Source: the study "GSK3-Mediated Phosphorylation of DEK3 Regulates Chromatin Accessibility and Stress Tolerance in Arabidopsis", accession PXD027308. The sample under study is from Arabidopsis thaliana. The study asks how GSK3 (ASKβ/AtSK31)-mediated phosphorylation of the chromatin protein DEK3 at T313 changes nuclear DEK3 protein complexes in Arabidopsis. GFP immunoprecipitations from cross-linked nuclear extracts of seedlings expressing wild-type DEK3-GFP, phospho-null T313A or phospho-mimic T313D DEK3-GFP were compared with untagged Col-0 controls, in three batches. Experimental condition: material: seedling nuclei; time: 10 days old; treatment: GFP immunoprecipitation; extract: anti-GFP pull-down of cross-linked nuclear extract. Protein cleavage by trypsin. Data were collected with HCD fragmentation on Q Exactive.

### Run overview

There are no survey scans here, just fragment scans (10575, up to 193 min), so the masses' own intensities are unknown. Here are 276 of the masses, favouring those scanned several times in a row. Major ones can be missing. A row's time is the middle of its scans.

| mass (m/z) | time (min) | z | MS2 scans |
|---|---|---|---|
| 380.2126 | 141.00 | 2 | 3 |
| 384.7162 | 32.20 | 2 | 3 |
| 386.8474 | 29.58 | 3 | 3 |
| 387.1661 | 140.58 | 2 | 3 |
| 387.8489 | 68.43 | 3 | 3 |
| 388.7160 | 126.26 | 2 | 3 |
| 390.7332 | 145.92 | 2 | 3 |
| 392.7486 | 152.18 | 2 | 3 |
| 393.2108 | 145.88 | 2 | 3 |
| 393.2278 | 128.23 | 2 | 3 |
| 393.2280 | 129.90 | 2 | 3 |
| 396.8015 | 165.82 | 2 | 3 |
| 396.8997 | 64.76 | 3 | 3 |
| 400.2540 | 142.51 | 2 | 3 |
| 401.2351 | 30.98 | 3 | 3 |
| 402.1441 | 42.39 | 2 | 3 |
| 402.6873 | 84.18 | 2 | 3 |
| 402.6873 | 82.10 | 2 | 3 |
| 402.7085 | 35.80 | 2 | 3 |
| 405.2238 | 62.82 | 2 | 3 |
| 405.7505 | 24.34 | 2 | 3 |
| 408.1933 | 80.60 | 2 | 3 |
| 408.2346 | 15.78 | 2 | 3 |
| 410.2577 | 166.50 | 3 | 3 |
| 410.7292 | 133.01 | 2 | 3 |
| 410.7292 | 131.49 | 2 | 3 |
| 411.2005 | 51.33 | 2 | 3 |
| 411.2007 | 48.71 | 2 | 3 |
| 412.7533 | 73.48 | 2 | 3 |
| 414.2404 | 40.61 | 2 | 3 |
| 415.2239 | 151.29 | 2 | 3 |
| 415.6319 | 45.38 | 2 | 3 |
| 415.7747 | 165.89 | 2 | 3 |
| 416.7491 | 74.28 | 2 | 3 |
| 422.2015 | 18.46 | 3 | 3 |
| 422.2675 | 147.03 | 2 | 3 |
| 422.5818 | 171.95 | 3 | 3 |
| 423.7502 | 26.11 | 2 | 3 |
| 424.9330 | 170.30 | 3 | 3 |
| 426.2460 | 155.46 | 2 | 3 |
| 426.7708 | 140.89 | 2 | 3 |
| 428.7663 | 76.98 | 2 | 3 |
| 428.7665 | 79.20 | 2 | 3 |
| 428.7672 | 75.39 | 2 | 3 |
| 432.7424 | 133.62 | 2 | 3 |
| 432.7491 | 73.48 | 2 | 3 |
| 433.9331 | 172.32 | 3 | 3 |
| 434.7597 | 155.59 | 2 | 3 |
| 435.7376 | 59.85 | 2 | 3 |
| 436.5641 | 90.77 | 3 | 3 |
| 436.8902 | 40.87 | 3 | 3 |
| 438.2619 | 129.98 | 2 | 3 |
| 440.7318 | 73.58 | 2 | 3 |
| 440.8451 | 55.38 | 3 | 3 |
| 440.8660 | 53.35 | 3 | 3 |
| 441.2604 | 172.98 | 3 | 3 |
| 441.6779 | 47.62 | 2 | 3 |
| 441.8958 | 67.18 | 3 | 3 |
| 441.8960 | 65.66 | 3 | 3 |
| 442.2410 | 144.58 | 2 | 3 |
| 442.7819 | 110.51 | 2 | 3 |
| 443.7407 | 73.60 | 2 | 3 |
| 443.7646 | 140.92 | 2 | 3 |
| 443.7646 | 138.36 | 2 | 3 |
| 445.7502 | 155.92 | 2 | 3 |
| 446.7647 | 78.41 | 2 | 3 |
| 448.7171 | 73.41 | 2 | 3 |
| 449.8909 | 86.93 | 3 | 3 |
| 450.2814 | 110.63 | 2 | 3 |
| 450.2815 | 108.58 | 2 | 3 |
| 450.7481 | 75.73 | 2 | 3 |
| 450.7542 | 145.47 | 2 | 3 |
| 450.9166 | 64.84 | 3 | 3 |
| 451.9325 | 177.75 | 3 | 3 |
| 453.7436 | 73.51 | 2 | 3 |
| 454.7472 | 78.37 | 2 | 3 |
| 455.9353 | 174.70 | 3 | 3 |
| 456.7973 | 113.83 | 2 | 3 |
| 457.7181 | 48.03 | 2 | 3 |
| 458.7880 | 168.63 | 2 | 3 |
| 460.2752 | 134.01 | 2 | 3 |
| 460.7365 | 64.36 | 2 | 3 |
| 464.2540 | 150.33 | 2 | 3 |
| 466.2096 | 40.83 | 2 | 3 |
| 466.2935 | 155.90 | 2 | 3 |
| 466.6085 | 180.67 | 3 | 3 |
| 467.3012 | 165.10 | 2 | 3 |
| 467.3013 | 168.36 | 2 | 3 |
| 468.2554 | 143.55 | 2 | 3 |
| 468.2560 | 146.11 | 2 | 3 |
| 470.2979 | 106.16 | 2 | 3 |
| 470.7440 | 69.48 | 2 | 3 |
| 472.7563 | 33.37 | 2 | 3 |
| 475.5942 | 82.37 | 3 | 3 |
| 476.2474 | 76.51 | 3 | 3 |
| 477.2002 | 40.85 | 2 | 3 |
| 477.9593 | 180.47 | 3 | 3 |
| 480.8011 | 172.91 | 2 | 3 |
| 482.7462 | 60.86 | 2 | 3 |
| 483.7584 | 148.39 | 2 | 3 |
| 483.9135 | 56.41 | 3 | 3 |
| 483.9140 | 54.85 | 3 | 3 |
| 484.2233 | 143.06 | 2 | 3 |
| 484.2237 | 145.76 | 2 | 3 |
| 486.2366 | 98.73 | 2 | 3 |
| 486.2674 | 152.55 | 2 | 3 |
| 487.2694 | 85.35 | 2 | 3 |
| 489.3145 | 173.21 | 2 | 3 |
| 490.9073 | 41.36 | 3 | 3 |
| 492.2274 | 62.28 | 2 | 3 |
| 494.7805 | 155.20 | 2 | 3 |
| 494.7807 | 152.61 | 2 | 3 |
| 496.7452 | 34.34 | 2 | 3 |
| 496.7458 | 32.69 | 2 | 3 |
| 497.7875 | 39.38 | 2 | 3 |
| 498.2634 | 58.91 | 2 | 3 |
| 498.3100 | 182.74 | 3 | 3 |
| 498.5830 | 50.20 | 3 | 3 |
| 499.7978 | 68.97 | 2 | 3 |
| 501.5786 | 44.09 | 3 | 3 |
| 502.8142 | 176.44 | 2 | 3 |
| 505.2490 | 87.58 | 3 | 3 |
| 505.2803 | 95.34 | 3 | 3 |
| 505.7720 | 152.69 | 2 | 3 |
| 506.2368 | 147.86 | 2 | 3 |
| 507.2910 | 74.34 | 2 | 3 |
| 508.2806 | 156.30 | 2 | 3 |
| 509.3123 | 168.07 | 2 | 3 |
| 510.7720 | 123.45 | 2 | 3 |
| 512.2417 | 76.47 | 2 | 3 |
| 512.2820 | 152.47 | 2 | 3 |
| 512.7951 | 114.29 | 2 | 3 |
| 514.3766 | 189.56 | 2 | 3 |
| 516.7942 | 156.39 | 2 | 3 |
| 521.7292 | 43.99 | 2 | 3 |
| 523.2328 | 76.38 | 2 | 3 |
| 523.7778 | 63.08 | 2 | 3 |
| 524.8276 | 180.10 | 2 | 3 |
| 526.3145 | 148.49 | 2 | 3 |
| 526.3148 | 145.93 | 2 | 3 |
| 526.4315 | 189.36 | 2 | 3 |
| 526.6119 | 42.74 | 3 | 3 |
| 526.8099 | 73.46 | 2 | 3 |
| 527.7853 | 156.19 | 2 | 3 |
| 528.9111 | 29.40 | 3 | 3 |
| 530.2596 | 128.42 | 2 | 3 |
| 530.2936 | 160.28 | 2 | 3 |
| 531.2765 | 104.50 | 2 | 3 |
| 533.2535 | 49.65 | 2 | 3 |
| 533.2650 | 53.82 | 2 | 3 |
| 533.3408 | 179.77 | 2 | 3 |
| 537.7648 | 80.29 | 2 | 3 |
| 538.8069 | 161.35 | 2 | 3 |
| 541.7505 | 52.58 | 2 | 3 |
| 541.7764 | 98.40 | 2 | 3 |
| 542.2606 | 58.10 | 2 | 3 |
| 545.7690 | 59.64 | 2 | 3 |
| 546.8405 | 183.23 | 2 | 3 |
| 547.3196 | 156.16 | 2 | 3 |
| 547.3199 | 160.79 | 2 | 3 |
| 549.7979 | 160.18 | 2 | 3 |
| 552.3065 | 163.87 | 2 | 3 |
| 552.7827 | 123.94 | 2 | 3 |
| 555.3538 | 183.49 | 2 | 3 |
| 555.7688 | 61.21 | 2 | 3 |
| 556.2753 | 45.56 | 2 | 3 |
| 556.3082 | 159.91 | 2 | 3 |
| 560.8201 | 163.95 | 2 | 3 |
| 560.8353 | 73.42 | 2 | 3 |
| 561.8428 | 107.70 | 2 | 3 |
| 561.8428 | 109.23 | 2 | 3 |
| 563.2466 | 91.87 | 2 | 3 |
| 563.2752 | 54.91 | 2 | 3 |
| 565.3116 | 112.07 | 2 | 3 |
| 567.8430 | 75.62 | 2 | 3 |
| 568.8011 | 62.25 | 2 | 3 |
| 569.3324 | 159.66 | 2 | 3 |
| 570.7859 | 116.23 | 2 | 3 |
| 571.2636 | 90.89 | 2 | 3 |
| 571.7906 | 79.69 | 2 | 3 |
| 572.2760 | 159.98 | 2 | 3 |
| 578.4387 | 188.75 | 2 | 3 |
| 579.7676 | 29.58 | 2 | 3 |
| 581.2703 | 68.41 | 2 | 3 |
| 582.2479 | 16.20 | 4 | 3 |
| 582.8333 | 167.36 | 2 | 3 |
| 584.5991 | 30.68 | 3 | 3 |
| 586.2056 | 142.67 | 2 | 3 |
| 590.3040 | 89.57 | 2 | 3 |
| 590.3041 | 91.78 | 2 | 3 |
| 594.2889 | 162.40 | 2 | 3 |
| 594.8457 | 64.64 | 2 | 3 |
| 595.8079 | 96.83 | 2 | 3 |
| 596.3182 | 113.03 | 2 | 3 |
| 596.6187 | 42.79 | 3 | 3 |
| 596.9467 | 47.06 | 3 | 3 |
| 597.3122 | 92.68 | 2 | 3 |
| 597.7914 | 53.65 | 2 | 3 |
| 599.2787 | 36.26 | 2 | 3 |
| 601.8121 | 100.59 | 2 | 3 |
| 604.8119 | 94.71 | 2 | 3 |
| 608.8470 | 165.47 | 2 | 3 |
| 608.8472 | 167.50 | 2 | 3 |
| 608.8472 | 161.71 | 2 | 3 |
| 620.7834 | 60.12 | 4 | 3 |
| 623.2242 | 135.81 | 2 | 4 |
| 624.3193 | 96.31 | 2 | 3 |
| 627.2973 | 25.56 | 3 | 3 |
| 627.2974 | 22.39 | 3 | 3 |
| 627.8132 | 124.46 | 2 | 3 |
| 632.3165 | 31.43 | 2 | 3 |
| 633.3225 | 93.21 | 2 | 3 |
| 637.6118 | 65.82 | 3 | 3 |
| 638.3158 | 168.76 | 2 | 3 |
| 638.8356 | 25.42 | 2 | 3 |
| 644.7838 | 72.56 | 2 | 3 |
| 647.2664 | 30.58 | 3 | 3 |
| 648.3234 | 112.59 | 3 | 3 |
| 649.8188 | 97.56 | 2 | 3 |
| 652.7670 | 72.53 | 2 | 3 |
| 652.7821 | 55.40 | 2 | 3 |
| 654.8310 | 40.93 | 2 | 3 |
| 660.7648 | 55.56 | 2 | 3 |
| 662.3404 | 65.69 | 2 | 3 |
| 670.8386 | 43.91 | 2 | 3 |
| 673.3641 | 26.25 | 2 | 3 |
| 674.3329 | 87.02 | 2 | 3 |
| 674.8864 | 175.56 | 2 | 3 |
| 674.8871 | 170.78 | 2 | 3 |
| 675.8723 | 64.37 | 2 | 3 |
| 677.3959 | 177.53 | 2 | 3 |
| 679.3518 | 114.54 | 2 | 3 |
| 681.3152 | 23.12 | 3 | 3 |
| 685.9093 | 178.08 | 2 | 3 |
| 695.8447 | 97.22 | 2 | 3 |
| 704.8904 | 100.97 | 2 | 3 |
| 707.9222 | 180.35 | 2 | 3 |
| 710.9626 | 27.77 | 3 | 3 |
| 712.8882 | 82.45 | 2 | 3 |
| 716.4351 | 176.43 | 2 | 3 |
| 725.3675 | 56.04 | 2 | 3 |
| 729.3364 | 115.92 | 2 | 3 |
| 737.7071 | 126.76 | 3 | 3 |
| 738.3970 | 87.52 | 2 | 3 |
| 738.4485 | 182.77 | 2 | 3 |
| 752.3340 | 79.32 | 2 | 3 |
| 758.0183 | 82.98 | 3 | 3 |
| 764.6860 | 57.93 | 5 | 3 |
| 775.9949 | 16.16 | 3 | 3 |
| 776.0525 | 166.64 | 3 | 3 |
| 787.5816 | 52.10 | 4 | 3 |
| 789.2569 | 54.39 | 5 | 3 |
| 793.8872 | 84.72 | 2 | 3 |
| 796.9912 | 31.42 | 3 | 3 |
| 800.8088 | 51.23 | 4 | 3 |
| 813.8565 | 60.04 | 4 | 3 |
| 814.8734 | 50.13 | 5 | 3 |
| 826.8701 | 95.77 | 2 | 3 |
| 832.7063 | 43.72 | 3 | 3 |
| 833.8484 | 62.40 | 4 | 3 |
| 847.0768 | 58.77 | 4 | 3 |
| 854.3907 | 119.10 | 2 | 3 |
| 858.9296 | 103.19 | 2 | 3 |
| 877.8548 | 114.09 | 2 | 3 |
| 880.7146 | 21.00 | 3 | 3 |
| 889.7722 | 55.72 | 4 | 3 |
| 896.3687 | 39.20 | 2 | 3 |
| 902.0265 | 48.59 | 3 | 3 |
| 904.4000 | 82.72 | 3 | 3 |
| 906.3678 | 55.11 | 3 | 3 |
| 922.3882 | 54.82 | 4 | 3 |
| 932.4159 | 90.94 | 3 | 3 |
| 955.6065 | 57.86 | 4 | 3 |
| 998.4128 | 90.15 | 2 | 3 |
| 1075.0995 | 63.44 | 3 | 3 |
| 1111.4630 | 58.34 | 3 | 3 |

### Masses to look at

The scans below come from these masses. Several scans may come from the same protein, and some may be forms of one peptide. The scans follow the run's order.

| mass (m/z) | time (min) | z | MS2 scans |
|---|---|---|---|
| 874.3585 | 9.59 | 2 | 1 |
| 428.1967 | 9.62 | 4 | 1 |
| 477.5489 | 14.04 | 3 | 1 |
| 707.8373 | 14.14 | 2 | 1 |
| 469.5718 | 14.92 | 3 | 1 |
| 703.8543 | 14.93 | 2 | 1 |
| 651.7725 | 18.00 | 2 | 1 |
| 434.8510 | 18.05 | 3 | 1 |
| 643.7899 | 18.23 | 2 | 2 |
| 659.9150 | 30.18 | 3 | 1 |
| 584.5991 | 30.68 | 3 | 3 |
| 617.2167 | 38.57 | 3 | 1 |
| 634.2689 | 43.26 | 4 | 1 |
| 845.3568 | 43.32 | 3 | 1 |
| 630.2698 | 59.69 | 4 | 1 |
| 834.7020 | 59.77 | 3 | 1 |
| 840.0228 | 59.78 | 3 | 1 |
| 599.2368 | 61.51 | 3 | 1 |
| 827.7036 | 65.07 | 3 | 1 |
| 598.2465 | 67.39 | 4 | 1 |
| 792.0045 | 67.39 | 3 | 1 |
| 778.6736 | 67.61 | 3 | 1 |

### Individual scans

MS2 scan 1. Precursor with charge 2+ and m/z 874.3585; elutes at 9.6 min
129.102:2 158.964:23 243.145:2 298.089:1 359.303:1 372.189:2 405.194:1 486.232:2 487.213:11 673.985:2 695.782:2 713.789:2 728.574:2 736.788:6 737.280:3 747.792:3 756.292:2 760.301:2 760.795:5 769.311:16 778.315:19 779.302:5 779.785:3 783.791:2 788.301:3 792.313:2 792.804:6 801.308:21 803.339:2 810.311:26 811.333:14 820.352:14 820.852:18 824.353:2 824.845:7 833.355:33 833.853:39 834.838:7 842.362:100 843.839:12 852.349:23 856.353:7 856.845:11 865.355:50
Proposed peptide: KNEDNAETQKM[+15.9949]EEK with a calcium ion in place of two protons (+37.947 Da) (unlocalised)
P(correct): 0.90
Other possibilities: none found
Protein: DEK domain-containing chromatin-associated protein 3 (DEK3, Q9SUA1)
Explained peaks: y1-H2O (129.102); b2 (243.145); b3 (372.189); y3 (405.194); b4 (487.213); b12^2 (736.788); y13-CH4SO^2 (778.315); b13-H2O^2 (792.313); b13-NH3^2 (792.804); b13^2 (801.308); y13^2 (810.311); precursor-CH4SO^2 (842.362); precursor-H2O^2 (865.355)

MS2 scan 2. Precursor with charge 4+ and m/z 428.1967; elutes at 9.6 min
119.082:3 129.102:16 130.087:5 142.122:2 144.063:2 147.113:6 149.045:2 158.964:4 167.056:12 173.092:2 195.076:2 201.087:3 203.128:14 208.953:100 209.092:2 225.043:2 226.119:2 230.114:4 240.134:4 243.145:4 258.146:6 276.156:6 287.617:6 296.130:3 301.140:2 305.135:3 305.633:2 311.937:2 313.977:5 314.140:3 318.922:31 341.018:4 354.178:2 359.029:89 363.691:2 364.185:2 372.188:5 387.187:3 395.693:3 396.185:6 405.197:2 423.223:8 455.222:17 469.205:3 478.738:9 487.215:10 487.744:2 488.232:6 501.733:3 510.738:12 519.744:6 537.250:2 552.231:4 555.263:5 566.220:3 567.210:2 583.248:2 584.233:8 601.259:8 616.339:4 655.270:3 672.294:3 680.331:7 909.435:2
Compared with scan 1, this peptide measures about 37.94 Da lighter. Shared peaks include scan 1's b2, b3, b4 and y3.
Proposed peptide: KNEDNAETQKM[+15.9949]EEK
P(correct): 0.99
Other possibilities: none found
Protein: DEK domain-containing chromatin-associated protein 3 (DEK3, Q9SUA1)
Explained peaks: y1-H2O (129.102); y1-NH3 (130.087); y1 (147.113); b2-NH3 (226.119); b2 (243.145); y2-H2O (258.146); y2 (276.156); b3-H2O (354.178); b3 (372.188); y3-H2O (387.187); y6-H2O^2 (395.693); y6-NH3^2 (396.185); y3 (405.197); y7-CH4SO^2 (423.223); y7^2 (455.222); b4-H2O (469.205); b4 (487.215); y8-CH4SO^2 (487.744); y4-CH4SO (488.232); y8-H2O^2 (510.738); y8^2 (519.744); y4 (552.231); y9^2 (555.263); b5-H2O (583.248); b5-NH3 (584.233); b5 (601.259); b6-NH3 (655.270); b6 (672.294); y5 (680.331); y7 (909.435)

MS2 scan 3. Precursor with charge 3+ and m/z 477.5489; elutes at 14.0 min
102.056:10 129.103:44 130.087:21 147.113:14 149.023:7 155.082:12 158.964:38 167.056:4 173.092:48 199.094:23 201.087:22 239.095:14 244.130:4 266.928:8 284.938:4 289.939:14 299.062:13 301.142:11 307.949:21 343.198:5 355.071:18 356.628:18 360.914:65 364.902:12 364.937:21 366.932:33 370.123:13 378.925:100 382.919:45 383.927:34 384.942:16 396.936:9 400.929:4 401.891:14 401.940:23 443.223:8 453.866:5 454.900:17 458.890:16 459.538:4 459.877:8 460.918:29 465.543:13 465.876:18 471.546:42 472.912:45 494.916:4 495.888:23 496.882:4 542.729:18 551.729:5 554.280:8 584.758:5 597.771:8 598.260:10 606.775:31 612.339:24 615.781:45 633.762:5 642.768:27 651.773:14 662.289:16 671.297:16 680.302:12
Proposed peptide: AETEDKESEVKK + a calcium ion in place of two protons (+37.947 Da) (site open)
P(correct): 0.30
Other possibilities: none found
Protein: DEK domain-containing chromatin-associated protein 3 (DEK3, Q9SUA1), if the peptide is right
Explained peaks: Imm-E (102.056); y1-H2O (129.103); y1-NH3 (130.087); y1 (147.113); a2 (173.092); b2 (201.087); b6^2 (356.628); precursor-H2O^3 (471.546); y10-H2O^2 (606.775); y10^2 (615.781); b11-H2O^2 (633.762); b11^2 (642.768); y11-H2O^2 (671.297); y11^2 (680.302)

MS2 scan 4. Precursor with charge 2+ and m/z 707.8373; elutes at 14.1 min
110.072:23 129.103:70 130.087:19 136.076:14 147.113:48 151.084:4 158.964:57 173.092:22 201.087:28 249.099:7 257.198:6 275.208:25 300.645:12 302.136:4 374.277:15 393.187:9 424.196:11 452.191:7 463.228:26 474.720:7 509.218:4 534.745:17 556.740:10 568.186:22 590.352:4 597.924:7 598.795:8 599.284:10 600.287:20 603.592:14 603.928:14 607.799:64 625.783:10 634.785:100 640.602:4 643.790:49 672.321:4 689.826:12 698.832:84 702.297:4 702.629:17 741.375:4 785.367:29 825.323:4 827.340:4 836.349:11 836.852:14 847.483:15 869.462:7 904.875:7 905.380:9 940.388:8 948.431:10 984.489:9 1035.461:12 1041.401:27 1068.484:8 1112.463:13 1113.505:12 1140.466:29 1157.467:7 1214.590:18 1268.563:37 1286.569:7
Proposed peptide: AETEDKESEVKK with a sodium ion in place of a proton (+21.982 Da); the site is not settled
P(correct): 0.90
Other possibilities: none found
Protein: DEK domain-containing chromatin-associated protein 3 (DEK3, Q9SUA1)
Explained peaks: y1-H2O (129.103); y1-NH3 (130.087); y1 (147.113); a2 (173.092); b2 (201.087); y2-H2O (257.198); y2 (275.208); b3 (302.136); y3 (374.277); b5 (568.186); y5 (590.352); y10-H2O^2 (598.795); y10-NH3^2 (599.284); y10^2 (607.799); b11-H2O^2 (625.783); b11^2 (634.785); y11^2 (672.321); precursor-H2O^2 (698.832); b7 (825.323); y7 (847.483); b9 (1041.401); b10 (1140.466); y10 (1214.590); b11 (1268.563)

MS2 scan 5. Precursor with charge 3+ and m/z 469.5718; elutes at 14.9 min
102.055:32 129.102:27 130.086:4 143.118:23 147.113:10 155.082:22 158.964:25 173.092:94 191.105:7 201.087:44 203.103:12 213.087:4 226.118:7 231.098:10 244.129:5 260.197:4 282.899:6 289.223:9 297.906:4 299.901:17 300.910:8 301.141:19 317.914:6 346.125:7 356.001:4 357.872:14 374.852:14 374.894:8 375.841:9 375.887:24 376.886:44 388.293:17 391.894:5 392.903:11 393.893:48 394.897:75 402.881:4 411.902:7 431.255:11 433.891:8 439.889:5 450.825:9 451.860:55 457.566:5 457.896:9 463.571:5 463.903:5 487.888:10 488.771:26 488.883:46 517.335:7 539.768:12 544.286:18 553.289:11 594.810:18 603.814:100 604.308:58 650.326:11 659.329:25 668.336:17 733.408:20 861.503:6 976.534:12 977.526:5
Relative to scan 4, this peptide measures about 7.97 Da lighter. The peaks in common include scan 4's b2 and y1. Moved by the same mass, divided by the ion's charge: scan 4's y10^2 to 603.814, y11^2 to 668.336.
Proposed peptide: AETEDKESEVK[+14.0157]K
P(correct): 0.90
Other possibilities: none found
Protein: DEK domain-containing chromatin-associated protein 3 (DEK3, Q9SUA1)
Explained peaks: Imm-E (102.055); y1-H2O (129.102); y1-NH3 (130.086); y1 (147.113); a2 (173.092); b2 (201.087); y2 (289.223); internal TED (346.125); y3 (388.293); y10^3 (402.881); y7^2 (431.255); precursor-H2O^3 (463.571); precursor-H2O^3 iso1 (463.903); y8^2 (488.771); y4 (517.335); y9-H2O^2 (544.286); y9^2 (553.289); y10-H2O^2 (594.810); y10^2 (603.814); y11-H2O^2 (659.329); y11^2 (668.336); y6 (733.408); y7 (861.503); y8 (976.534)

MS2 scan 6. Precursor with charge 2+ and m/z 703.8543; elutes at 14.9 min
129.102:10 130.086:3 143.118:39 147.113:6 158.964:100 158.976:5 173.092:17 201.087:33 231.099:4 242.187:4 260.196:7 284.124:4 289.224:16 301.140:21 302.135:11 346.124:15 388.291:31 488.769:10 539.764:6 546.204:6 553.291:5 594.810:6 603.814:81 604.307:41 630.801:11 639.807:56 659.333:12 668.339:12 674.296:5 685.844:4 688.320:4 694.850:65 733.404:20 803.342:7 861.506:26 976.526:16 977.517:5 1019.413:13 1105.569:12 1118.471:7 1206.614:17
The same neutral mass as scan 5, at another charge and at about the same time. Shared peaks include scan 5's y3, y6, y7, y8, y8^2, y9^2, y10^2 and y11^2.
Proposed peptide: AETEDKESEVK[+14.0157]K
P(correct): 0.90
Other possibilities: none found
Protein: DEK domain-containing chromatin-associated protein 3 (DEK3, Q9SUA1)
Explained peaks: y1-H2O (129.102); y1-NH3 (130.086); y1 (147.113); a2 (173.092); b2 (201.087); internal ET (231.099); internal VK[+14.0157] (242.187); b3-H2O (284.124); y2 (289.224); b3 (302.135); internal TED (346.124); y3 (388.291); y8^2 (488.769); b5 (546.204); y9^2 (553.291); y10-H2O^2 (594.810); y10^2 (603.814); b11^2 (630.801); y11-H2O^2 (659.333); y11^2 (668.339); b6 (674.296); precursor-H2O^2 (694.850); y6 (733.404); b7 (803.342); y7 (861.506); y8 (976.526); b9 (1019.413); y9 (1105.569); b10 (1118.471); y10 (1206.614)

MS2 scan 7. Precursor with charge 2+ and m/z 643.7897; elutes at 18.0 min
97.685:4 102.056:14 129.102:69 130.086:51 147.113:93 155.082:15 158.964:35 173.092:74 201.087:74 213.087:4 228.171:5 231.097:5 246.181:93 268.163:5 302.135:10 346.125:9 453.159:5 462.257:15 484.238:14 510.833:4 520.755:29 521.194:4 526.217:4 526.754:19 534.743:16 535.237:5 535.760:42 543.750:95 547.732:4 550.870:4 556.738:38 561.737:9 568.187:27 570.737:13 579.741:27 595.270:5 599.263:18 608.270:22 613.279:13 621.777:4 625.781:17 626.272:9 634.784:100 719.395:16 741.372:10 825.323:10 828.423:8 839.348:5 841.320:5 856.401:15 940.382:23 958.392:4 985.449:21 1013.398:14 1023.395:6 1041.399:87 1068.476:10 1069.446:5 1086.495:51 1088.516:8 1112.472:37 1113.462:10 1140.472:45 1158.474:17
Compared with scan 4, this peptide measures about 128.10 Da lighter. The peaks in common include that scan's b2, b3, b7, b9, b10 and y1. Moved by the same mass, divided by the ion's charge: that scan's b11^2 to 570.737 (b10^2 here), y3 to 246.181 (y2 here), y5 to 462.257 (y4 here), y10 to 1086.495 (y9 here), y10^2 to 543.750 (y9^2 here).
Proposed peptide: AETEDKESEVK, carrying a sodium ion in place of a proton (+21.982 Da) at an undetermined site
P(correct): 0.90
Other possibilities: none found
Protein: DEK domain-containing chromatin-associated protein 3 (DEK3, Q9SUA1)
Explained peaks: Imm-E (102.056); y1-H2O (129.102); y1-NH3 (130.086); y1 (147.113); a2 (173.092); b2 (201.087); internal ET-H2O (213.087); y2-H2O (228.171); internal ET (231.097); y2 (246.181); b3 (302.135); internal TED (346.125); y4 (462.257); y9-H2O^2 (534.743); y9-NH3^2 (535.237); y9^2 (543.750); b10-H2O^2 (561.737); b10^2 (570.737); y5-H2O (595.270); y10-H2O^2 (599.263); y10^2 (608.270); y5 (613.279); precursor-H2O^2 (634.784); y6 (741.372); b7 (825.323); y7 (856.401); y8 (985.449); a9 (1013.398); b9-H2O (1023.395); b9 (1041.399); y9-H2O (1068.476); y9 (1086.495); a10 (1112.472); b10 (1140.472)

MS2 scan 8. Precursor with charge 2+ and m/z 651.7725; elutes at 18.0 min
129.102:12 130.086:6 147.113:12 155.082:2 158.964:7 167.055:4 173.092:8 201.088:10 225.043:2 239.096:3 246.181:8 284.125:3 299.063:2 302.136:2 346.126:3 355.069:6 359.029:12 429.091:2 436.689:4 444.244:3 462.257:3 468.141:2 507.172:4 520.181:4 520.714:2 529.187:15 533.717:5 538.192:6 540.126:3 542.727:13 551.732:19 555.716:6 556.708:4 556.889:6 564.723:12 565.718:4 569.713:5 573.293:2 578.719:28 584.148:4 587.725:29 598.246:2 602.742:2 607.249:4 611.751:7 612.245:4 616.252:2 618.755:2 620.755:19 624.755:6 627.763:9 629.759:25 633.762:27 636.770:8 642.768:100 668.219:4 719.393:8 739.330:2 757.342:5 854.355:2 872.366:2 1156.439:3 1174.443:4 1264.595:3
Relative to scan 7, this peptide measures about 15.97 Da heavier. The peaks in common include that scan's b2, b3, y1, y2 and y4. Moved by the same mass, divided by the ion's charge: scan 7's b10 to 1156.439, b10^2 to 578.719, y7 to 872.366, y9^2 to 551.732, y10^2 to 616.252.
Proposed peptide: AETEDKESEVK + a calcium ion in place of two protons (+37.947 Da) (site open)
P(correct): 0.90
Other possibilities: none found
Protein: DEK domain-containing chromatin-associated protein 3 (DEK3, Q9SUA1)
Explained peaks: y1-H2O (129.102); y1-NH3 (130.086); y1 (147.113); a2 (173.092); b2 (201.088); y2 (246.181); b3-H2O (284.125); b3 (302.136); internal ESE (346.126); y7^2 (436.689); y4-H2O (444.244); y4 (462.257); b9-H2O^2 (520.181); b9^2 (529.187); y9-H2O^2 (542.727); y9^2 (551.732); b10-H2O^2 (569.713); y5-H2O (573.293); b10^2 (578.719); b5 (584.148); y10-H2O^2 (607.249); y10^2 (616.252); precursor-H2O^2 (642.768); y6 (719.393); y7-H2O (854.355); y7 (872.366); b10 (1156.439)

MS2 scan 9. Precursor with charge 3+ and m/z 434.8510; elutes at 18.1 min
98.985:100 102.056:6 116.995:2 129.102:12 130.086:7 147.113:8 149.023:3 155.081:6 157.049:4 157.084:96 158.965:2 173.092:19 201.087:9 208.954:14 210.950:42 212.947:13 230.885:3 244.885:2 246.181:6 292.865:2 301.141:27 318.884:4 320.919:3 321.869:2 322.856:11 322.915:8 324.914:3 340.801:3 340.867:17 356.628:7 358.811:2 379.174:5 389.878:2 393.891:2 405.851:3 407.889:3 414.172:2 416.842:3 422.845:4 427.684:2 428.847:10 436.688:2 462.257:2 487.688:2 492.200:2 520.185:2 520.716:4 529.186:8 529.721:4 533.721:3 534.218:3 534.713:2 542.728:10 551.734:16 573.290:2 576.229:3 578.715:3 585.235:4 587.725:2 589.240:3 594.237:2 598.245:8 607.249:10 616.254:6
Same neutral mass as scan 8, in a different charge state and at about the same time. A modification may sit on another residue here, which would move the fragments between the two sites. The peaks in common include that scan's b9^2, b10^2, y1, y2, y4, y7^2, y9^2 and y10^2.
Proposed peptide: AETEDKESEVK and a calcium ion in place of two protons (+37.947 Da), position not fixed by the fragments
P(correct): 0.90
Other possibilities: none found
Protein: DEK domain-containing chromatin-associated protein 3 (DEK3, Q9SUA1)
Explained peaks: Imm-E (102.056); y1-H2O (129.102); y1-NH3 (130.086); y1 (147.113); a2 (173.092); b2 (201.087); y2 (246.181); y6^2 (379.174); y7-H2O^2 (427.684); precursor-H2O^3 (428.847); y7^2 (436.688); y4 (462.257); y8-H2O^2 (492.200); b9-H2O^2 (520.185); b9^2 (529.186); y9-H2O^2 (542.728); y9^2 (551.734); b10^2 (578.715); y10-H2O^2 (607.249); y10^2 (616.254)

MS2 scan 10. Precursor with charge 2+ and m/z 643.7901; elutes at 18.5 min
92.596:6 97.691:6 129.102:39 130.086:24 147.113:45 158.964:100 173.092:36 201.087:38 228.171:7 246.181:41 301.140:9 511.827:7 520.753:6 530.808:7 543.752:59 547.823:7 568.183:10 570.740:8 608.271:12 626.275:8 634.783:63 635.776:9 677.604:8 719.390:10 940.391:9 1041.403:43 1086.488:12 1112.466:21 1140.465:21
Same precursor as scan 7. A modification may sit on another residue here, which would move the fragments between the two sites. Recurring here: that scan's b9, b10, b10^2, y1, y2, y9, y9^2 and y10^2.
Proposed peptide: AETEDKESEVK with a sodium ion in place of a proton (+21.982 Da) (unlocalised)
P(correct): 0.90
Other possibilities: none found
Protein: DEK domain-containing chromatin-associated protein 3 (DEK3, Q9SUA1)
Explained peaks: y1-H2O (129.102); y1-NH3 (130.086); y1 (147.113); a2 (173.092); b2 (201.087); y2-H2O (228.171); y2 (246.181); y9^2 (543.752); b5 (568.183); b10^2 (570.740); y10^2 (608.271); precursor-H2O^2 (634.783); y6 (719.390); b9 (1041.403); y9 (1086.488); a10 (1112.466); b10 (1140.465)

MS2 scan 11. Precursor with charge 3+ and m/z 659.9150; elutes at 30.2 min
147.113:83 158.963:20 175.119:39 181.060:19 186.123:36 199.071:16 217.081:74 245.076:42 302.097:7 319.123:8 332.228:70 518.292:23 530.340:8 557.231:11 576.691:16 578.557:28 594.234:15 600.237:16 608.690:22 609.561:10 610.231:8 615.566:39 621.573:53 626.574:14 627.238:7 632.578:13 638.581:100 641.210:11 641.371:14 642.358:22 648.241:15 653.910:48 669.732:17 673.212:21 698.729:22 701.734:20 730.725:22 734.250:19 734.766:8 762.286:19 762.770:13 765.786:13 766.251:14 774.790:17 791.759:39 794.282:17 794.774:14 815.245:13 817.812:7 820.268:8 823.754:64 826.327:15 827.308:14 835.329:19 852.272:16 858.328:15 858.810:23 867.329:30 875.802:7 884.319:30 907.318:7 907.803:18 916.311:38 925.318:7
Proposed peptide: DEGQAEATNM[+15.9949]DEDADGKK + a calcium ion in place of two protons (+37.947 Da) (site open)
P(correct): 0.40
Other possibilities: none found
Protein: DEK domain-containing chromatin-associated protein 3 (DEK3, Q9SUA1), if the peptide is right
Explained peaks: y1 (147.113); a2 (217.081); b2 (245.076); b3 (302.097); y3 (332.228); y5 (518.292); y16^3 (578.557); y17^3 (621.573); precursor-CH4SO^3 (638.581); precursor-H2O^3 (653.910); y14-H2O^2 (765.786); y14^2 (774.790); y16-CH4SO^2 (835.329); y16-H2O^2 (858.328); y16-NH3^2 (858.810); y16^2 (867.329); b17-NH3^2 (907.803); b17^2 (916.311)

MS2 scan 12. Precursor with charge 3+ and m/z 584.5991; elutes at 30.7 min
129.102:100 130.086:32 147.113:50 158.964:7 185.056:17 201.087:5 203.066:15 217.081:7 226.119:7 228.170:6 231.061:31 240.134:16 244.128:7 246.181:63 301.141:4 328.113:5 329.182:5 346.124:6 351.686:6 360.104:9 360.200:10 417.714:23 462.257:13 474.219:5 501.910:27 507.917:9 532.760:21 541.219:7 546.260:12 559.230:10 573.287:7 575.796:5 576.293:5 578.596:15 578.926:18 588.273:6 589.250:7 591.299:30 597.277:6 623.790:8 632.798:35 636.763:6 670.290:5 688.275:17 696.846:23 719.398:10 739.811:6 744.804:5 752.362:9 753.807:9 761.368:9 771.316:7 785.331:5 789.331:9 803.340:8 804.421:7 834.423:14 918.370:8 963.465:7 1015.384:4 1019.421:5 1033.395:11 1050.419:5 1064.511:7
Compared with scan 9, the neutral mass is about 449.24 Da heavier. Shared peaks include that scan's y1, y2 and y4. Shifted by that mass, divided by the ion's charge: that scan's b9^2 to 753.807 (b13^2 here), b10^2 to 803.340 (b14^2 here).
Proposed peptide: DDEKAETEDKESEVK
P(correct): 0.99
Other possibilities: none found
Protein: DEK domain-containing chromatin-associated protein 3 (DEK3, Q9SUA1)
Explained peaks: y1-H2O (129.102); y1-NH3 (130.086); y1 (147.113); internal AE (201.087); a2 (203.066); internal ES (217.081); y2-H2O (228.170); b2 (231.061); internal DK (244.128); y2 (246.181); internal TED-H2O (328.113); internal EKA (329.182); internal TED (346.124); y6-NH3^2 (351.686); b3 (360.104); y6^2 (360.200); y7^2 (417.714); y4 (462.257); internal TEDK (474.219); y13^3 (507.917); y9^2 (532.760); b5-H2O (541.219); y14^3 (546.260); b5 (559.230); y5-H2O (573.287); precursor-H2O^3 (578.596); precursor-NH3^3 (578.926); y10-H2O^2 (588.273); y5 (591.299); y10^2 (597.277); y11-H2O^2 (623.790); y11^2 (632.798); b11-H2O^2 (636.763); b6 (688.275); y12^2 (696.846); y6 (719.398); b13-H2O^2 (744.804); y13-H2O^2 (752.362); b13^2 (753.807); y13^2 (761.368); b7-H2O (771.316); b7 (789.331); b14^2 (803.340); y7 (834.423); b8 (918.370); y8 (963.465); b9-H2O (1015.384); b9 (1033.395); y9 (1064.511)

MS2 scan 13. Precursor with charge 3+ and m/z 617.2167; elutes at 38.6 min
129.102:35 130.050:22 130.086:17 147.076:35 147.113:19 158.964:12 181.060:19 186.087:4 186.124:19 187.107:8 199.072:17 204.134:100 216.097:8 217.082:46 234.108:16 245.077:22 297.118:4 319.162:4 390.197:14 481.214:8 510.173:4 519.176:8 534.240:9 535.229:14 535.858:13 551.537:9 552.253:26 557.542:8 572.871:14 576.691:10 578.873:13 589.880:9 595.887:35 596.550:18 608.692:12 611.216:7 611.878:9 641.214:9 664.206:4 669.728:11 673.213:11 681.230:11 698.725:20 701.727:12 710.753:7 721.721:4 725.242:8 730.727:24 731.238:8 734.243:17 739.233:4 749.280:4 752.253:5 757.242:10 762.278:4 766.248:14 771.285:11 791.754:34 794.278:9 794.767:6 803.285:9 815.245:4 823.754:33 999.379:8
Proposed peptide: DEGQAEATNM[+15.9949]DEDADGK, carrying a calcium ion in place of two protons (+37.947 Da) at an undetermined site
P(correct): 0.90
Other possibilities: none found
Protein: DEK domain-containing chromatin-associated protein 3 (DEK3, Q9SUA1)
Explained peaks: y1-H2O (129.102); y1-NH3 (130.086); y1 (147.113); y2-H2O (186.124); y2-NH3 (187.107); y2 (204.134); a2 (217.082); b2 (245.077); y3 (319.162); y4 (390.197); y15^3 (535.858); y16^3 (578.873); precursor-CH4SO^3 (595.887); precursor-H2O^3 (611.216); y13^2 (710.753); y14-NH3^2 (766.248); y15-CH4SO^2 (771.285); y15-H2O^2 (794.278); y15-NH3^2 (794.767); y15^2 (803.285)

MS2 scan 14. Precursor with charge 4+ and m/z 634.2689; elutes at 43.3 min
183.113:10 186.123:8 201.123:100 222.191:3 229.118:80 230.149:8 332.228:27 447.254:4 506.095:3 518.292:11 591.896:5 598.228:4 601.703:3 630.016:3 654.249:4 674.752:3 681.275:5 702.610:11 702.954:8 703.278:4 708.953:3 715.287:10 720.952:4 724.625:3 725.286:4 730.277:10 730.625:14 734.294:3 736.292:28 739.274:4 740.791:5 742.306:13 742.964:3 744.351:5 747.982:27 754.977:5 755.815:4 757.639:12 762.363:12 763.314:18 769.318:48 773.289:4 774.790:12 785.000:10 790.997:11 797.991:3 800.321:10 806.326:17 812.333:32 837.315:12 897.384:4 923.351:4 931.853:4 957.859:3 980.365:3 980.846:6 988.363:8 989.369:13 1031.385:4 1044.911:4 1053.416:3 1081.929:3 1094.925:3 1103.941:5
Proposed peptide: VEVTKDEGQAEATNM[+15.9949]DEDADGKK + a calcium ion in place of two protons (+37.947 Da) (site open)
P(correct): 0.90
Other possibilities: none found
Protein: DEK domain-containing chromatin-associated protein 3 (DEK3, Q9SUA1)
Explained peaks: internal GK (186.123); a2 (201.123); b2 (229.118); internal TK (230.149); y3 (332.228); y4 (447.254); y5 (518.292); precursor-NH3^4 (630.016); y12^2 (674.752); y19^3 (702.610); y13-H2O^2 (730.277); y20^3 (736.292); y13^2 (739.274); y7-H2O (744.351); y7 (762.363); y21^3 (769.318); y14^2 (774.790); y22^3 (812.333); y17-NH3^2 (923.351); y17^2 (931.853); y18-H2O^2 (980.365); y18-NH3^2 (980.846); y18^2 (989.369); y19-NH3^2 (1044.911); y19^2 (1053.416); y20-H2O^2 (1094.925); y20^2 (1103.941)

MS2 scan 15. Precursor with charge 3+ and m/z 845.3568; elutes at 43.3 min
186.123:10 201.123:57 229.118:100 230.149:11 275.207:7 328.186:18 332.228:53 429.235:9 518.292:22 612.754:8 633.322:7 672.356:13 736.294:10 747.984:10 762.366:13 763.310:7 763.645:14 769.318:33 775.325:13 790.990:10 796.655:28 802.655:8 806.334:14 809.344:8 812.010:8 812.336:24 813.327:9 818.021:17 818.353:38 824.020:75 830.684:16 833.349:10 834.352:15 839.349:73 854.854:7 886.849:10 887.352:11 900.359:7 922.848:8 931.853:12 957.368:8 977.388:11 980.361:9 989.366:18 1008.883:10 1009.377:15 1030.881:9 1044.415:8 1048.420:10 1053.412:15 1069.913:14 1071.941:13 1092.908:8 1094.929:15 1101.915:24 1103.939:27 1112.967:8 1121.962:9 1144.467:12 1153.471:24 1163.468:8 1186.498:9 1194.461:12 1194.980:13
The same neutral mass as scan 14, in a different charge state and at about the same time. The peaks in common include that scan's y7, y17^2, y18^2, y19^2, y20^2, y20^3, y21^3 and y22^3.
Proposed peptide: VEVTKDEGQAEATNM[+15.9949]DEDADGKK + a calcium ion in place of two protons (+37.947 Da) (site open)
P(correct): 0.90
Other possibilities: none found
Protein: DEK domain-containing chromatin-associated protein 3 (DEK3, Q9SUA1)
Explained peaks: internal GK (186.123); a2 (201.123); b2 (229.118); internal TK (230.149); y2 (275.207); b3 (328.186); y3 (332.228); b4 (429.235); y5 (518.292); y6 (633.322); b6 (672.356); y20^3 (736.294); y7 (762.366); y21^3 (769.318); y22^3 (812.336); precursor-CH4SO^3 (824.020); precursor-H2O^3 (839.349); b16^2 (886.849); b16^2 iso1 (887.352); y17-H2O^2 (922.848); y17^2 (931.853); y18-CH4SO^2 (957.368); y18-H2O^2 (980.361); y18^2 (989.366); b18^2 (1008.883); b18^2 iso1 (1009.377); y19^2 (1053.412); y20-CH4SO^2 (1071.941); b20-H2O^2 (1092.908); y20-H2O^2 (1094.929); b20^2 (1101.915); y20^2 (1103.939); y21-H2O^2 (1144.467); y21^2 (1153.471)

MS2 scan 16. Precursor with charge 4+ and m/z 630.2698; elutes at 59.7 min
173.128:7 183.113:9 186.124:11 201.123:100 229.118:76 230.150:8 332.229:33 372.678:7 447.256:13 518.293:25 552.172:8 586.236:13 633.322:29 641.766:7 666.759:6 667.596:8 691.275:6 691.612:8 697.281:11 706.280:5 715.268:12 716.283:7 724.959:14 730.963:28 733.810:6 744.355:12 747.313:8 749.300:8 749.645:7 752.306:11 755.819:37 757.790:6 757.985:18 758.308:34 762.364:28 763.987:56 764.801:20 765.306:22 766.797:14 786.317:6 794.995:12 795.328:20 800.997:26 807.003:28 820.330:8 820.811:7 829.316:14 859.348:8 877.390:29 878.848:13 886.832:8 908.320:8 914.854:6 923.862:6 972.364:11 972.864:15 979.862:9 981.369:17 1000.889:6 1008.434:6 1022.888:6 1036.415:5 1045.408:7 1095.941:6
Against scan 14, this peptide measures about 16.00 Da lighter. Shared peaks include that scan's b2, y3, y4, y5 and y7. Shifted by that mass, divided by the ion's charge: scan 14's y14^2 to 766.797, y17^2 to 923.862, y18^2 to 981.369, y19^3 to 697.281, y20^2 to 1095.941.
Proposed peptide: VEVTKDEGQAEATNMDEDADGKK, carrying a calcium ion in place of two protons (+37.947 Da) at an undetermined site
P(correct): 0.90
Other possibilities: none found
Protein: DEK domain-containing chromatin-associated protein 3 (DEK3, Q9SUA1)
Explained peaks: internal GK (186.124); a2 (201.123); b2 (229.118); internal TK (230.150); y3 (332.229); y7-H2O^2 (372.678); y4 (447.256); y5 (518.293); y6 (633.322); y19^3 (697.281); y20^3 (730.963); y7-H2O (744.355); b14-NH3^2 (747.313); b14^2 (755.819); y14-H2O^2 (757.790); y7 (762.364); y21^3 (763.987); y14^2 (766.797); y22^3 (807.003); y8 (877.390); b16^2 (878.848); y17-H2O^2 (914.854); y17^2 (923.862); y18-H2O^2 (972.364); y18-NH3^2 (972.864); y18^2 (981.369); b18^2 (1000.889); y9 (1008.434); b19^2 (1036.415); y20^2 (1095.941)

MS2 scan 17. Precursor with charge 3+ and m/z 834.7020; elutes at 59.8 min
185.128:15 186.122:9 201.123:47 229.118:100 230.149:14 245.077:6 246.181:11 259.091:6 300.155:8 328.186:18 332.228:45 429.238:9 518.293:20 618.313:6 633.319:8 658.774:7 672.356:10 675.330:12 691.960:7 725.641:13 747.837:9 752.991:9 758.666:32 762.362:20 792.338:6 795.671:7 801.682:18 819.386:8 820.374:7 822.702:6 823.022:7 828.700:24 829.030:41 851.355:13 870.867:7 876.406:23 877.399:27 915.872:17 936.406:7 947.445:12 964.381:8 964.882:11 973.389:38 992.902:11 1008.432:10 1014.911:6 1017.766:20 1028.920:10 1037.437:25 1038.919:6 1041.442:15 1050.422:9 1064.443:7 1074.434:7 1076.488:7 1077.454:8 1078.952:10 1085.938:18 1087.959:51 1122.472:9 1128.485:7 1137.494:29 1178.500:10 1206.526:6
Compared with scan 16, the neutral mass is about 15.97 Da lighter. Shared peaks include that scan's b2, y3, y5, y6, y7, y8 and y9. Moved by the same mass, divided by the ion's charge: scan 16's b14^2 to 747.837, b16^2 to 870.867, b18^2 to 992.902, y17^2 to 915.872, y18^2 to 973.389.
Proposed peptide: VEVTKDEGQAEATNMDEDADGKK and a sodium ion in place of a proton (+21.982 Da), position not fixed by the fragments
P(correct): 0.90
Other possibilities: none found
Protein: DEK domain-containing chromatin-associated protein 3 (DEK3, Q9SUA1)
Explained peaks: internal GK (186.122); a2 (201.123); b2 (229.118); internal TK (230.149); internal DE (245.077); b3 (328.186); y3 (332.228); b4 (429.238); y5 (518.293); y6 (633.319); b6 (672.356); y20^3 (725.641); b14^2 (747.837); y21^3 (758.666); y7 (762.362); y22^3 (801.682); precursor-H2O^3 (828.700); precursor-NH3^3 (829.030); y16^2 (851.355); b16^2 (870.867); y8 (877.399); y17^2 (915.872); y18-H2O^2 (964.381); y18-NH3^2 (964.882); y18^2 (973.389); b18^2 (992.902); y9 (1008.432); y19-NH3^2 (1028.920); y19^2 (1037.437); y20-H2O^2 (1078.952); b20^2 (1085.938); y20^2 (1087.959); y10 (1122.472); y21-H2O^2 (1128.485); y21^2 (1137.494); b22^2 (1178.500)

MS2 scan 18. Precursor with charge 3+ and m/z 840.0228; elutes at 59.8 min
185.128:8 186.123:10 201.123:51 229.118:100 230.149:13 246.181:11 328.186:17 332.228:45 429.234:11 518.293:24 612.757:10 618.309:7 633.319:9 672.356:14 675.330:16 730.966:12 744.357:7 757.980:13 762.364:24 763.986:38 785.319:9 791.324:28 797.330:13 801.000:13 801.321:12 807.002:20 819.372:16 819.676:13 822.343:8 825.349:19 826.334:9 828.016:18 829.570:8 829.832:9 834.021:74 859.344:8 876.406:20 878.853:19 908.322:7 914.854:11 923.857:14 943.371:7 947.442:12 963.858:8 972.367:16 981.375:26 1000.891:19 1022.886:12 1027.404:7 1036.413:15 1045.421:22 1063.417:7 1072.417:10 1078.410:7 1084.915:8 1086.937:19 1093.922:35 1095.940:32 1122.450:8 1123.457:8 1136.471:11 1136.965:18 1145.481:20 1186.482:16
The same neutral mass as scan 16, in a different charge state and at about the same time. The peaks in common include scan 16's y6, y7, y17^2, y18^2, y20^2, y20^3, y21^3 and y22^3.
Proposed peptide: VEVTKDEGQAEATNMDEDADGKK and a calcium ion in place of two protons (+37.947 Da), position not fixed by the fragments
P(correct): 0.90
Other possibilities: none found
Protein: DEK domain-containing chromatin-associated protein 3 (DEK3, Q9SUA1)
Explained peaks: internal GK (186.123); a2 (201.123); b2 (229.118); internal TK (230.149); b3 (328.186); y3 (332.228); b4 (429.234); y5 (518.293); b11^2 (612.757); y6 (633.319); b6 (672.356); y20^3 (730.966); y7-H2O (744.357); y7 (762.364); y21^3 (763.986); y22^3 (807.002); precursor-H2O^3 (834.021); y16^2 (859.344); b16^2 (878.853); y17-H2O^2 (914.854); y17^2 (923.857); b17^2 (943.371); y18-H2O^2 (972.367); y18^2 (981.375); b18^2 (1000.891); b19-H2O^2 (1027.404); b19^2 (1036.413); y19^2 (1045.421); b20-H2O^2 (1084.915); y20-H2O^2 (1086.937); b20^2 (1093.922); y20^2 (1095.940); b21^2 (1122.450); y21-H2O^2 (1136.471); y21-NH3^2 (1136.965); y21^2 (1145.481); b22^2 (1186.482)

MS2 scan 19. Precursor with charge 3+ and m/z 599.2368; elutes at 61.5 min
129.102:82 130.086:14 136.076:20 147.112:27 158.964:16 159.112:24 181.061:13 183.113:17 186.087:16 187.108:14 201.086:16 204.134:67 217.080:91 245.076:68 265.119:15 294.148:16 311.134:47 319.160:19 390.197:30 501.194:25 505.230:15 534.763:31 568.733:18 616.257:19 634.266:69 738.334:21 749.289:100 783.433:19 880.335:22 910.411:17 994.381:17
Against scan 13, the neutral mass is about 53.94 Da lighter. Recurring here: that scan's b2, y1, y2, y3 and y4.
Proposed peptide: DEGQAEATNMDEDADGK
P(correct): 0.99
Other possibilities: none found
Protein: DEK domain-containing chromatin-associated protein 3 (DEK3, Q9SUA1)
Explained peaks: y1-H2O (129.102); y1-NH3 (130.086); y1 (147.112); internal GQ (186.087); y2-NH3 (187.108); internal AE (201.086); y2 (204.134); a2 (217.080); b2 (245.076); y3 (319.160); y4 (390.197); b5 (501.194); y5 (505.230); y6-H2O (616.257); y6 (634.266); y7 (749.289); y8 (880.335); y9 (994.381)

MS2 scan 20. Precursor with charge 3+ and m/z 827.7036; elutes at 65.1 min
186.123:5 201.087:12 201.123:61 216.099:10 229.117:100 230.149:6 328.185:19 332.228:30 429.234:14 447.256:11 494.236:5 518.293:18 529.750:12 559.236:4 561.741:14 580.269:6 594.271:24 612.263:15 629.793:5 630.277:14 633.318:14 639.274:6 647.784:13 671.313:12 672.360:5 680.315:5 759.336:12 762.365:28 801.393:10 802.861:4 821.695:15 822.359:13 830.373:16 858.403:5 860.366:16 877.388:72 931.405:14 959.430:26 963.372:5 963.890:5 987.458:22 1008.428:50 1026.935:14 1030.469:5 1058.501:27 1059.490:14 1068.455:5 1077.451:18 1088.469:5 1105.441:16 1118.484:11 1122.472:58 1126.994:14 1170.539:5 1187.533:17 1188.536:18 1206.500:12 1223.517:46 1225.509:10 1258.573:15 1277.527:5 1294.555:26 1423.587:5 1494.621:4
Against scan 17, the neutral mass is about 21.00 Da lighter. Recurring here: scan 17's b6, y3, y5, y6, y7, y8, y9 and y10. Moved by the same mass, divided by the ion's charge: that scan's b16^2 to 860.366, y19^2 to 1026.935, y20^2 to 1077.451, y21^2 to 1126.994.
Proposed peptide: VEVTKDEGQ[+0.9840]AEATNMDEDADGKK
P(correct): 0.98
Other possibilities: none found
Protein: DEK domain-containing chromatin-associated protein 3 (DEK3, Q9SUA1)
Explained peaks: internal GK (186.123); internal Q[+0.9840]A (201.087); a2 (201.123); internal TN (216.099); b2 (229.117); internal TK (230.149); b3 (328.185); y3 (332.228); b4 (429.234); y4 (447.256); b9^2 (494.236); y5 (518.293); b10^2 (529.750); y10^2 (561.741); b11^2 (594.271); y11^2 (612.263); b12^2 (629.793); y6 (633.318); y12-NH3^2 (639.274); y12^2 (647.784); b13-H2O^2 (671.313); b6 (672.360); b13^2 (680.315); y7 (762.365); b7 (801.393); b15^2 (802.861); precursor-H2O^3 (821.695); b16^2 (860.366); y8 (877.388); b9 (987.458); y9 (1008.428); y19^2 (1026.935); b10 (1058.501); y20-H2O^2 (1068.455); y20^2 (1077.451); y10-NH3 (1105.441); y21-NH3^2 (1118.484); y10 (1122.472); y21^2 (1126.994); b11 (1187.533); b11 iso1 (1188.536); y11-NH3 (1206.500); y11 (1223.517); b12 (1258.573); y12-NH3 (1277.527); y12 (1294.555); y13 (1423.587); y14 (1494.621)

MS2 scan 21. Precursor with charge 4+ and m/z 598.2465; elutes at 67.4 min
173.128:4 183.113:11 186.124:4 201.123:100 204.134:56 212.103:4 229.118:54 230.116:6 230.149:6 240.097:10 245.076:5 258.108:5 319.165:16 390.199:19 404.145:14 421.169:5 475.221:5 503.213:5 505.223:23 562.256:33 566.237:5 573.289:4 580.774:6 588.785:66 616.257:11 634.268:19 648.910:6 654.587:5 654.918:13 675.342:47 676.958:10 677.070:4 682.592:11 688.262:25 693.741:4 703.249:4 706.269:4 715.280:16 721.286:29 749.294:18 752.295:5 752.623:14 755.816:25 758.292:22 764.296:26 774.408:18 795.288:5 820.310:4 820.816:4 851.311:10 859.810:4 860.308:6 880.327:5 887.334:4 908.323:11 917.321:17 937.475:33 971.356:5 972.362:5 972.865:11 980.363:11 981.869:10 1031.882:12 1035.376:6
Relative to scan 18, this peptide measures about 128.09 Da lighter. Shared peaks include that scan's b2. Shifted by that mass, divided by the ion's charge: that scan's y3 to 204.134 (y2 here), y5 to 390.199 (y4 here), y6 to 505.223 (y5 here), y7 to 634.268 (y6 here), y16^2 to 795.288 (y15^2 here).
Proposed peptide: VEVTKDEGQAEATNMDEDADGK and a calcium ion in place of two protons (+37.947 Da), position not fixed by the fragments
P(correct): 0.90
Other possibilities: none found
Protein: DEK domain-containing chromatin-associated protein 3 (DEK3, Q9SUA1)
Explained peaks: y2-H2O (186.124); a2 (201.123); y2 (204.134); b2 (229.118); internal TK (230.149); internal DE (245.076); y3 (319.165); y4 (390.199); y5 (505.223); y6-H2O (616.257); y6 (634.268); y18^3 (654.587); y19^3 (688.262); y13-H2O^2 (693.741); y20^3 (721.286); y7 (749.294); b14^2 (755.816); y21^3 (764.296); y15^2 (795.288); y16^2 (859.810); y16^2 iso1 (860.308); y8 (880.327); y17-H2O^2 (908.323); y17^2 (917.321); y18-H2O^2 (972.362); y18-NH3^2 (972.865); y19^2 (1031.882)

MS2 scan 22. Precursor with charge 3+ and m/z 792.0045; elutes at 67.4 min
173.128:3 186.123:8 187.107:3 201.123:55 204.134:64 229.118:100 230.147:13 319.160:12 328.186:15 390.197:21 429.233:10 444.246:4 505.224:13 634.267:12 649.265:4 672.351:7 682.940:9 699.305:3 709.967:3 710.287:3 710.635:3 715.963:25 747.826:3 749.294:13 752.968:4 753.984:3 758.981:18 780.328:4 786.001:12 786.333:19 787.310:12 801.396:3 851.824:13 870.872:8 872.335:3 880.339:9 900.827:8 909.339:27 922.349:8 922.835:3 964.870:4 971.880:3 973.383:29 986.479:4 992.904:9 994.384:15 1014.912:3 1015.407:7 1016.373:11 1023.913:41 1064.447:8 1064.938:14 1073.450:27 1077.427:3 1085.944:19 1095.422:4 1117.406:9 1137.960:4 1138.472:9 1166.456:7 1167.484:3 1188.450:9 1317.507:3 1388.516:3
Relative to scan 17, this peptide measures about 128.09 Da lighter. Shared peaks include scan 17's b2, b3, b4, b6, b14^2, b16^2, b18^2 and b20^2. Moved by the same mass: that scan's y3 to 204.134 (y2 here), y5 to 390.197 (y4 here), y6 to 505.224 (y5 here), y7 to 634.267 (y6 here), y8 to 749.294 (y7 here).
Proposed peptide: VEVTKDEGQAEATNMDEDADGK plus a sodium ion in place of a proton (+21.982 Da), site not determined
P(correct): 0.90
Other possibilities: none found
Protein: DEK domain-containing chromatin-associated protein 3 (DEK3, Q9SUA1)
Explained peaks: y2-H2O (186.123); y2-NH3 (187.107); a2 (201.123); y2 (204.134); b2 (229.118); y3 (319.160); b3 (328.186); y4 (390.197); b4 (429.233); internal VTKD (444.246); y5 (505.224); y6 (634.267); b6 (672.351); y19^3 (682.940); y20^3 (715.963); b14^2 (747.826); y7 (749.294); y21^3 (758.981); precursor-H2O^3 (786.001); precursor-NH3^3 (786.333); y15^2 (787.310); b7 (801.396); y16^2 (851.824); b16^2 (870.872); y8 (880.339); y17-NH3^2 (900.827); y17^2 (909.339); y18-NH3^2 (964.870); y18^2 (973.383); b9 (986.479); b18^2 (992.904); y9 (994.384); y19-H2O^2 (1014.912); y19-NH3^2 (1015.407); y19^2 (1023.913); y20-H2O^2 (1064.447); y20-NH3^2 (1064.938); y20^2 (1073.450); y10-H2O (1077.427); b20^2 (1085.944); y10 (1095.422); y21^2 (1137.960); y11 (1166.456); y13 (1388.516)

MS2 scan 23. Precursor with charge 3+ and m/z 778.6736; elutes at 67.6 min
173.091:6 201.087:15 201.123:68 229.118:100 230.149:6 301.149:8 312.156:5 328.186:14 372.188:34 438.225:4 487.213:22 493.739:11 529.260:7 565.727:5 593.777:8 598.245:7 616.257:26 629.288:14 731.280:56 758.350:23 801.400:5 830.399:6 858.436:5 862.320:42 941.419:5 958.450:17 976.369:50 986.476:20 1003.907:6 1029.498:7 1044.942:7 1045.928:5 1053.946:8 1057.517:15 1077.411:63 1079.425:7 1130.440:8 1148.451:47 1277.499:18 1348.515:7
Against scan 22, the neutral mass is about 39.99 Da lighter. The peaks in common include scan 22's b2, b3, b7 and b9. Moved by the same mass, divided by the ion's charge: that scan's y13 to 1348.515, y19^2 to 1003.907.
Proposed peptide: VEVTKDEGQAEATNMDEDAD[-18.0106]GK
P(correct): 0.85
Other possibilities: none found
Protein: DEK domain-containing chromatin-associated protein 3 (DEK3, Q9SUA1)
Explained peaks: internal AT (173.091); internal AE (201.087); a2 (201.123); b2 (229.118); internal TK (230.149); y3 (301.149); b3 (328.186); y4 (372.188); y5 (487.213); b9^2 (493.739); b10^2 (529.260); y11-H2O^2 (565.727); b11^2 (593.777); y6-H2O (598.245); y6 (616.257); y7 (731.280); b7 (801.400); y8 (862.320); y9 (976.369); b9 (986.476); y19^2 (1003.907); y20-NH3^2 (1044.942); b10 (1057.517); y10 (1077.411); y11-H2O (1130.440); y11 (1148.451); y12 (1277.499); y13 (1348.515)

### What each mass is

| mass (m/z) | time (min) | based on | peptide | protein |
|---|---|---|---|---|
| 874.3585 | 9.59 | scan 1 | KNEDNAETQKM[+15.9949]EEK, carrying a calcium ion in place of two protons (+37.947 Da) at an undetermined site | DEK3 |
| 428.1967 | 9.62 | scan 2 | KNEDNAETQKM[+15.9949]EEK | DEK3 |
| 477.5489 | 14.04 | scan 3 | AETEDKESEVKK, carrying a calcium ion in place of two protons (+37.947 Da) at an undetermined site (only a guess) | DEK3, if the peptide is right |
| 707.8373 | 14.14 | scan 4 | AETEDKESEVKK and a sodium ion in place of a proton (+21.982 Da), position not fixed by the fragments | DEK3 |
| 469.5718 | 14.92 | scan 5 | AETEDKESEVK[+14.0157]K | DEK3 |
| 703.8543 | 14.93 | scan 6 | AETEDKESEVK[+14.0157]K | DEK3 |
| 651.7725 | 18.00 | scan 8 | AETEDKESEVK with a calcium ion in place of two protons (+37.947 Da) (unlocalised) | DEK3 |
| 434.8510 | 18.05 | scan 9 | AETEDKESEVK plus a calcium ion in place of two protons (+37.947 Da), site not determined | DEK3 |
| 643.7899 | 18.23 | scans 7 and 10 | AETEDKESEVK with a sodium ion in place of a proton (+21.982 Da) (unlocalised) | DEK3 |
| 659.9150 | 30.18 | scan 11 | DEGQAEATNM[+15.9949]DEDADGKK and a calcium ion in place of two protons (+37.947 Da), position not fixed by the fragments (only a guess) | DEK3, if the peptide is right |
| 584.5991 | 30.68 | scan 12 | DDEKAETEDKESEVK | DEK3 |
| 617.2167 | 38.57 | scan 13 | DEGQAEATNM[+15.9949]DEDADGK with a calcium ion in place of two protons (+37.947 Da); the site is not settled | DEK3 |
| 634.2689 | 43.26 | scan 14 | VEVTKDEGQAEATNM[+15.9949]DEDADGKK with a calcium ion in place of two protons (+37.947 Da); the site is not settled | DEK3 |
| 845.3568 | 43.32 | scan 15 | VEVTKDEGQAEATNM[+15.9949]DEDADGKK + a calcium ion in place of two protons (+37.947 Da) (site open) | DEK3 |
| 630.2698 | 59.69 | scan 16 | VEVTKDEGQAEATNMDEDADGKK with a calcium ion in place of two protons (+37.947 Da); the site is not settled | DEK3 |
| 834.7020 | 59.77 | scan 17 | VEVTKDEGQAEATNMDEDADGKK + a sodium ion in place of a proton (+21.982 Da) (site open) | DEK3 |
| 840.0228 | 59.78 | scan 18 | VEVTKDEGQAEATNMDEDADGKK + a calcium ion in place of two protons (+37.947 Da) (site open) | DEK3 |
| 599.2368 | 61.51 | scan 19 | DEGQAEATNMDEDADGK | DEK3 |
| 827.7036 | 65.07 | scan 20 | VEVTKDEGQ[+0.9840]AEATNMDEDADGKK | DEK3 |
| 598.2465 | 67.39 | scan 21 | VEVTKDEGQAEATNMDEDADGK with a calcium ion in place of two protons (+37.947 Da); the site is not settled | DEK3 |
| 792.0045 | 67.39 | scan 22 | VEVTKDEGQAEATNMDEDADGK with a sodium ion in place of a proton (+21.982 Da); the site is not settled | DEK3 |
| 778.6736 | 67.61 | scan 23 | VEVTKDEGQAEATNMDEDAD[-18.0106]GK | DEK3 |

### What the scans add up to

- Scans 1, 2, 4, 5, 6, 7, 8, 9, 10, 12, 13, 14, 15, 16, 17, 18, 19, 20, 21, 22 and 23: 7 peptides of DEK domain-containing chromatin-associated protein 3 (DEK3, Q9SUA1). These scans cover residues 61-112 of its 763 residues. Scans 3 and 11 may belong here too.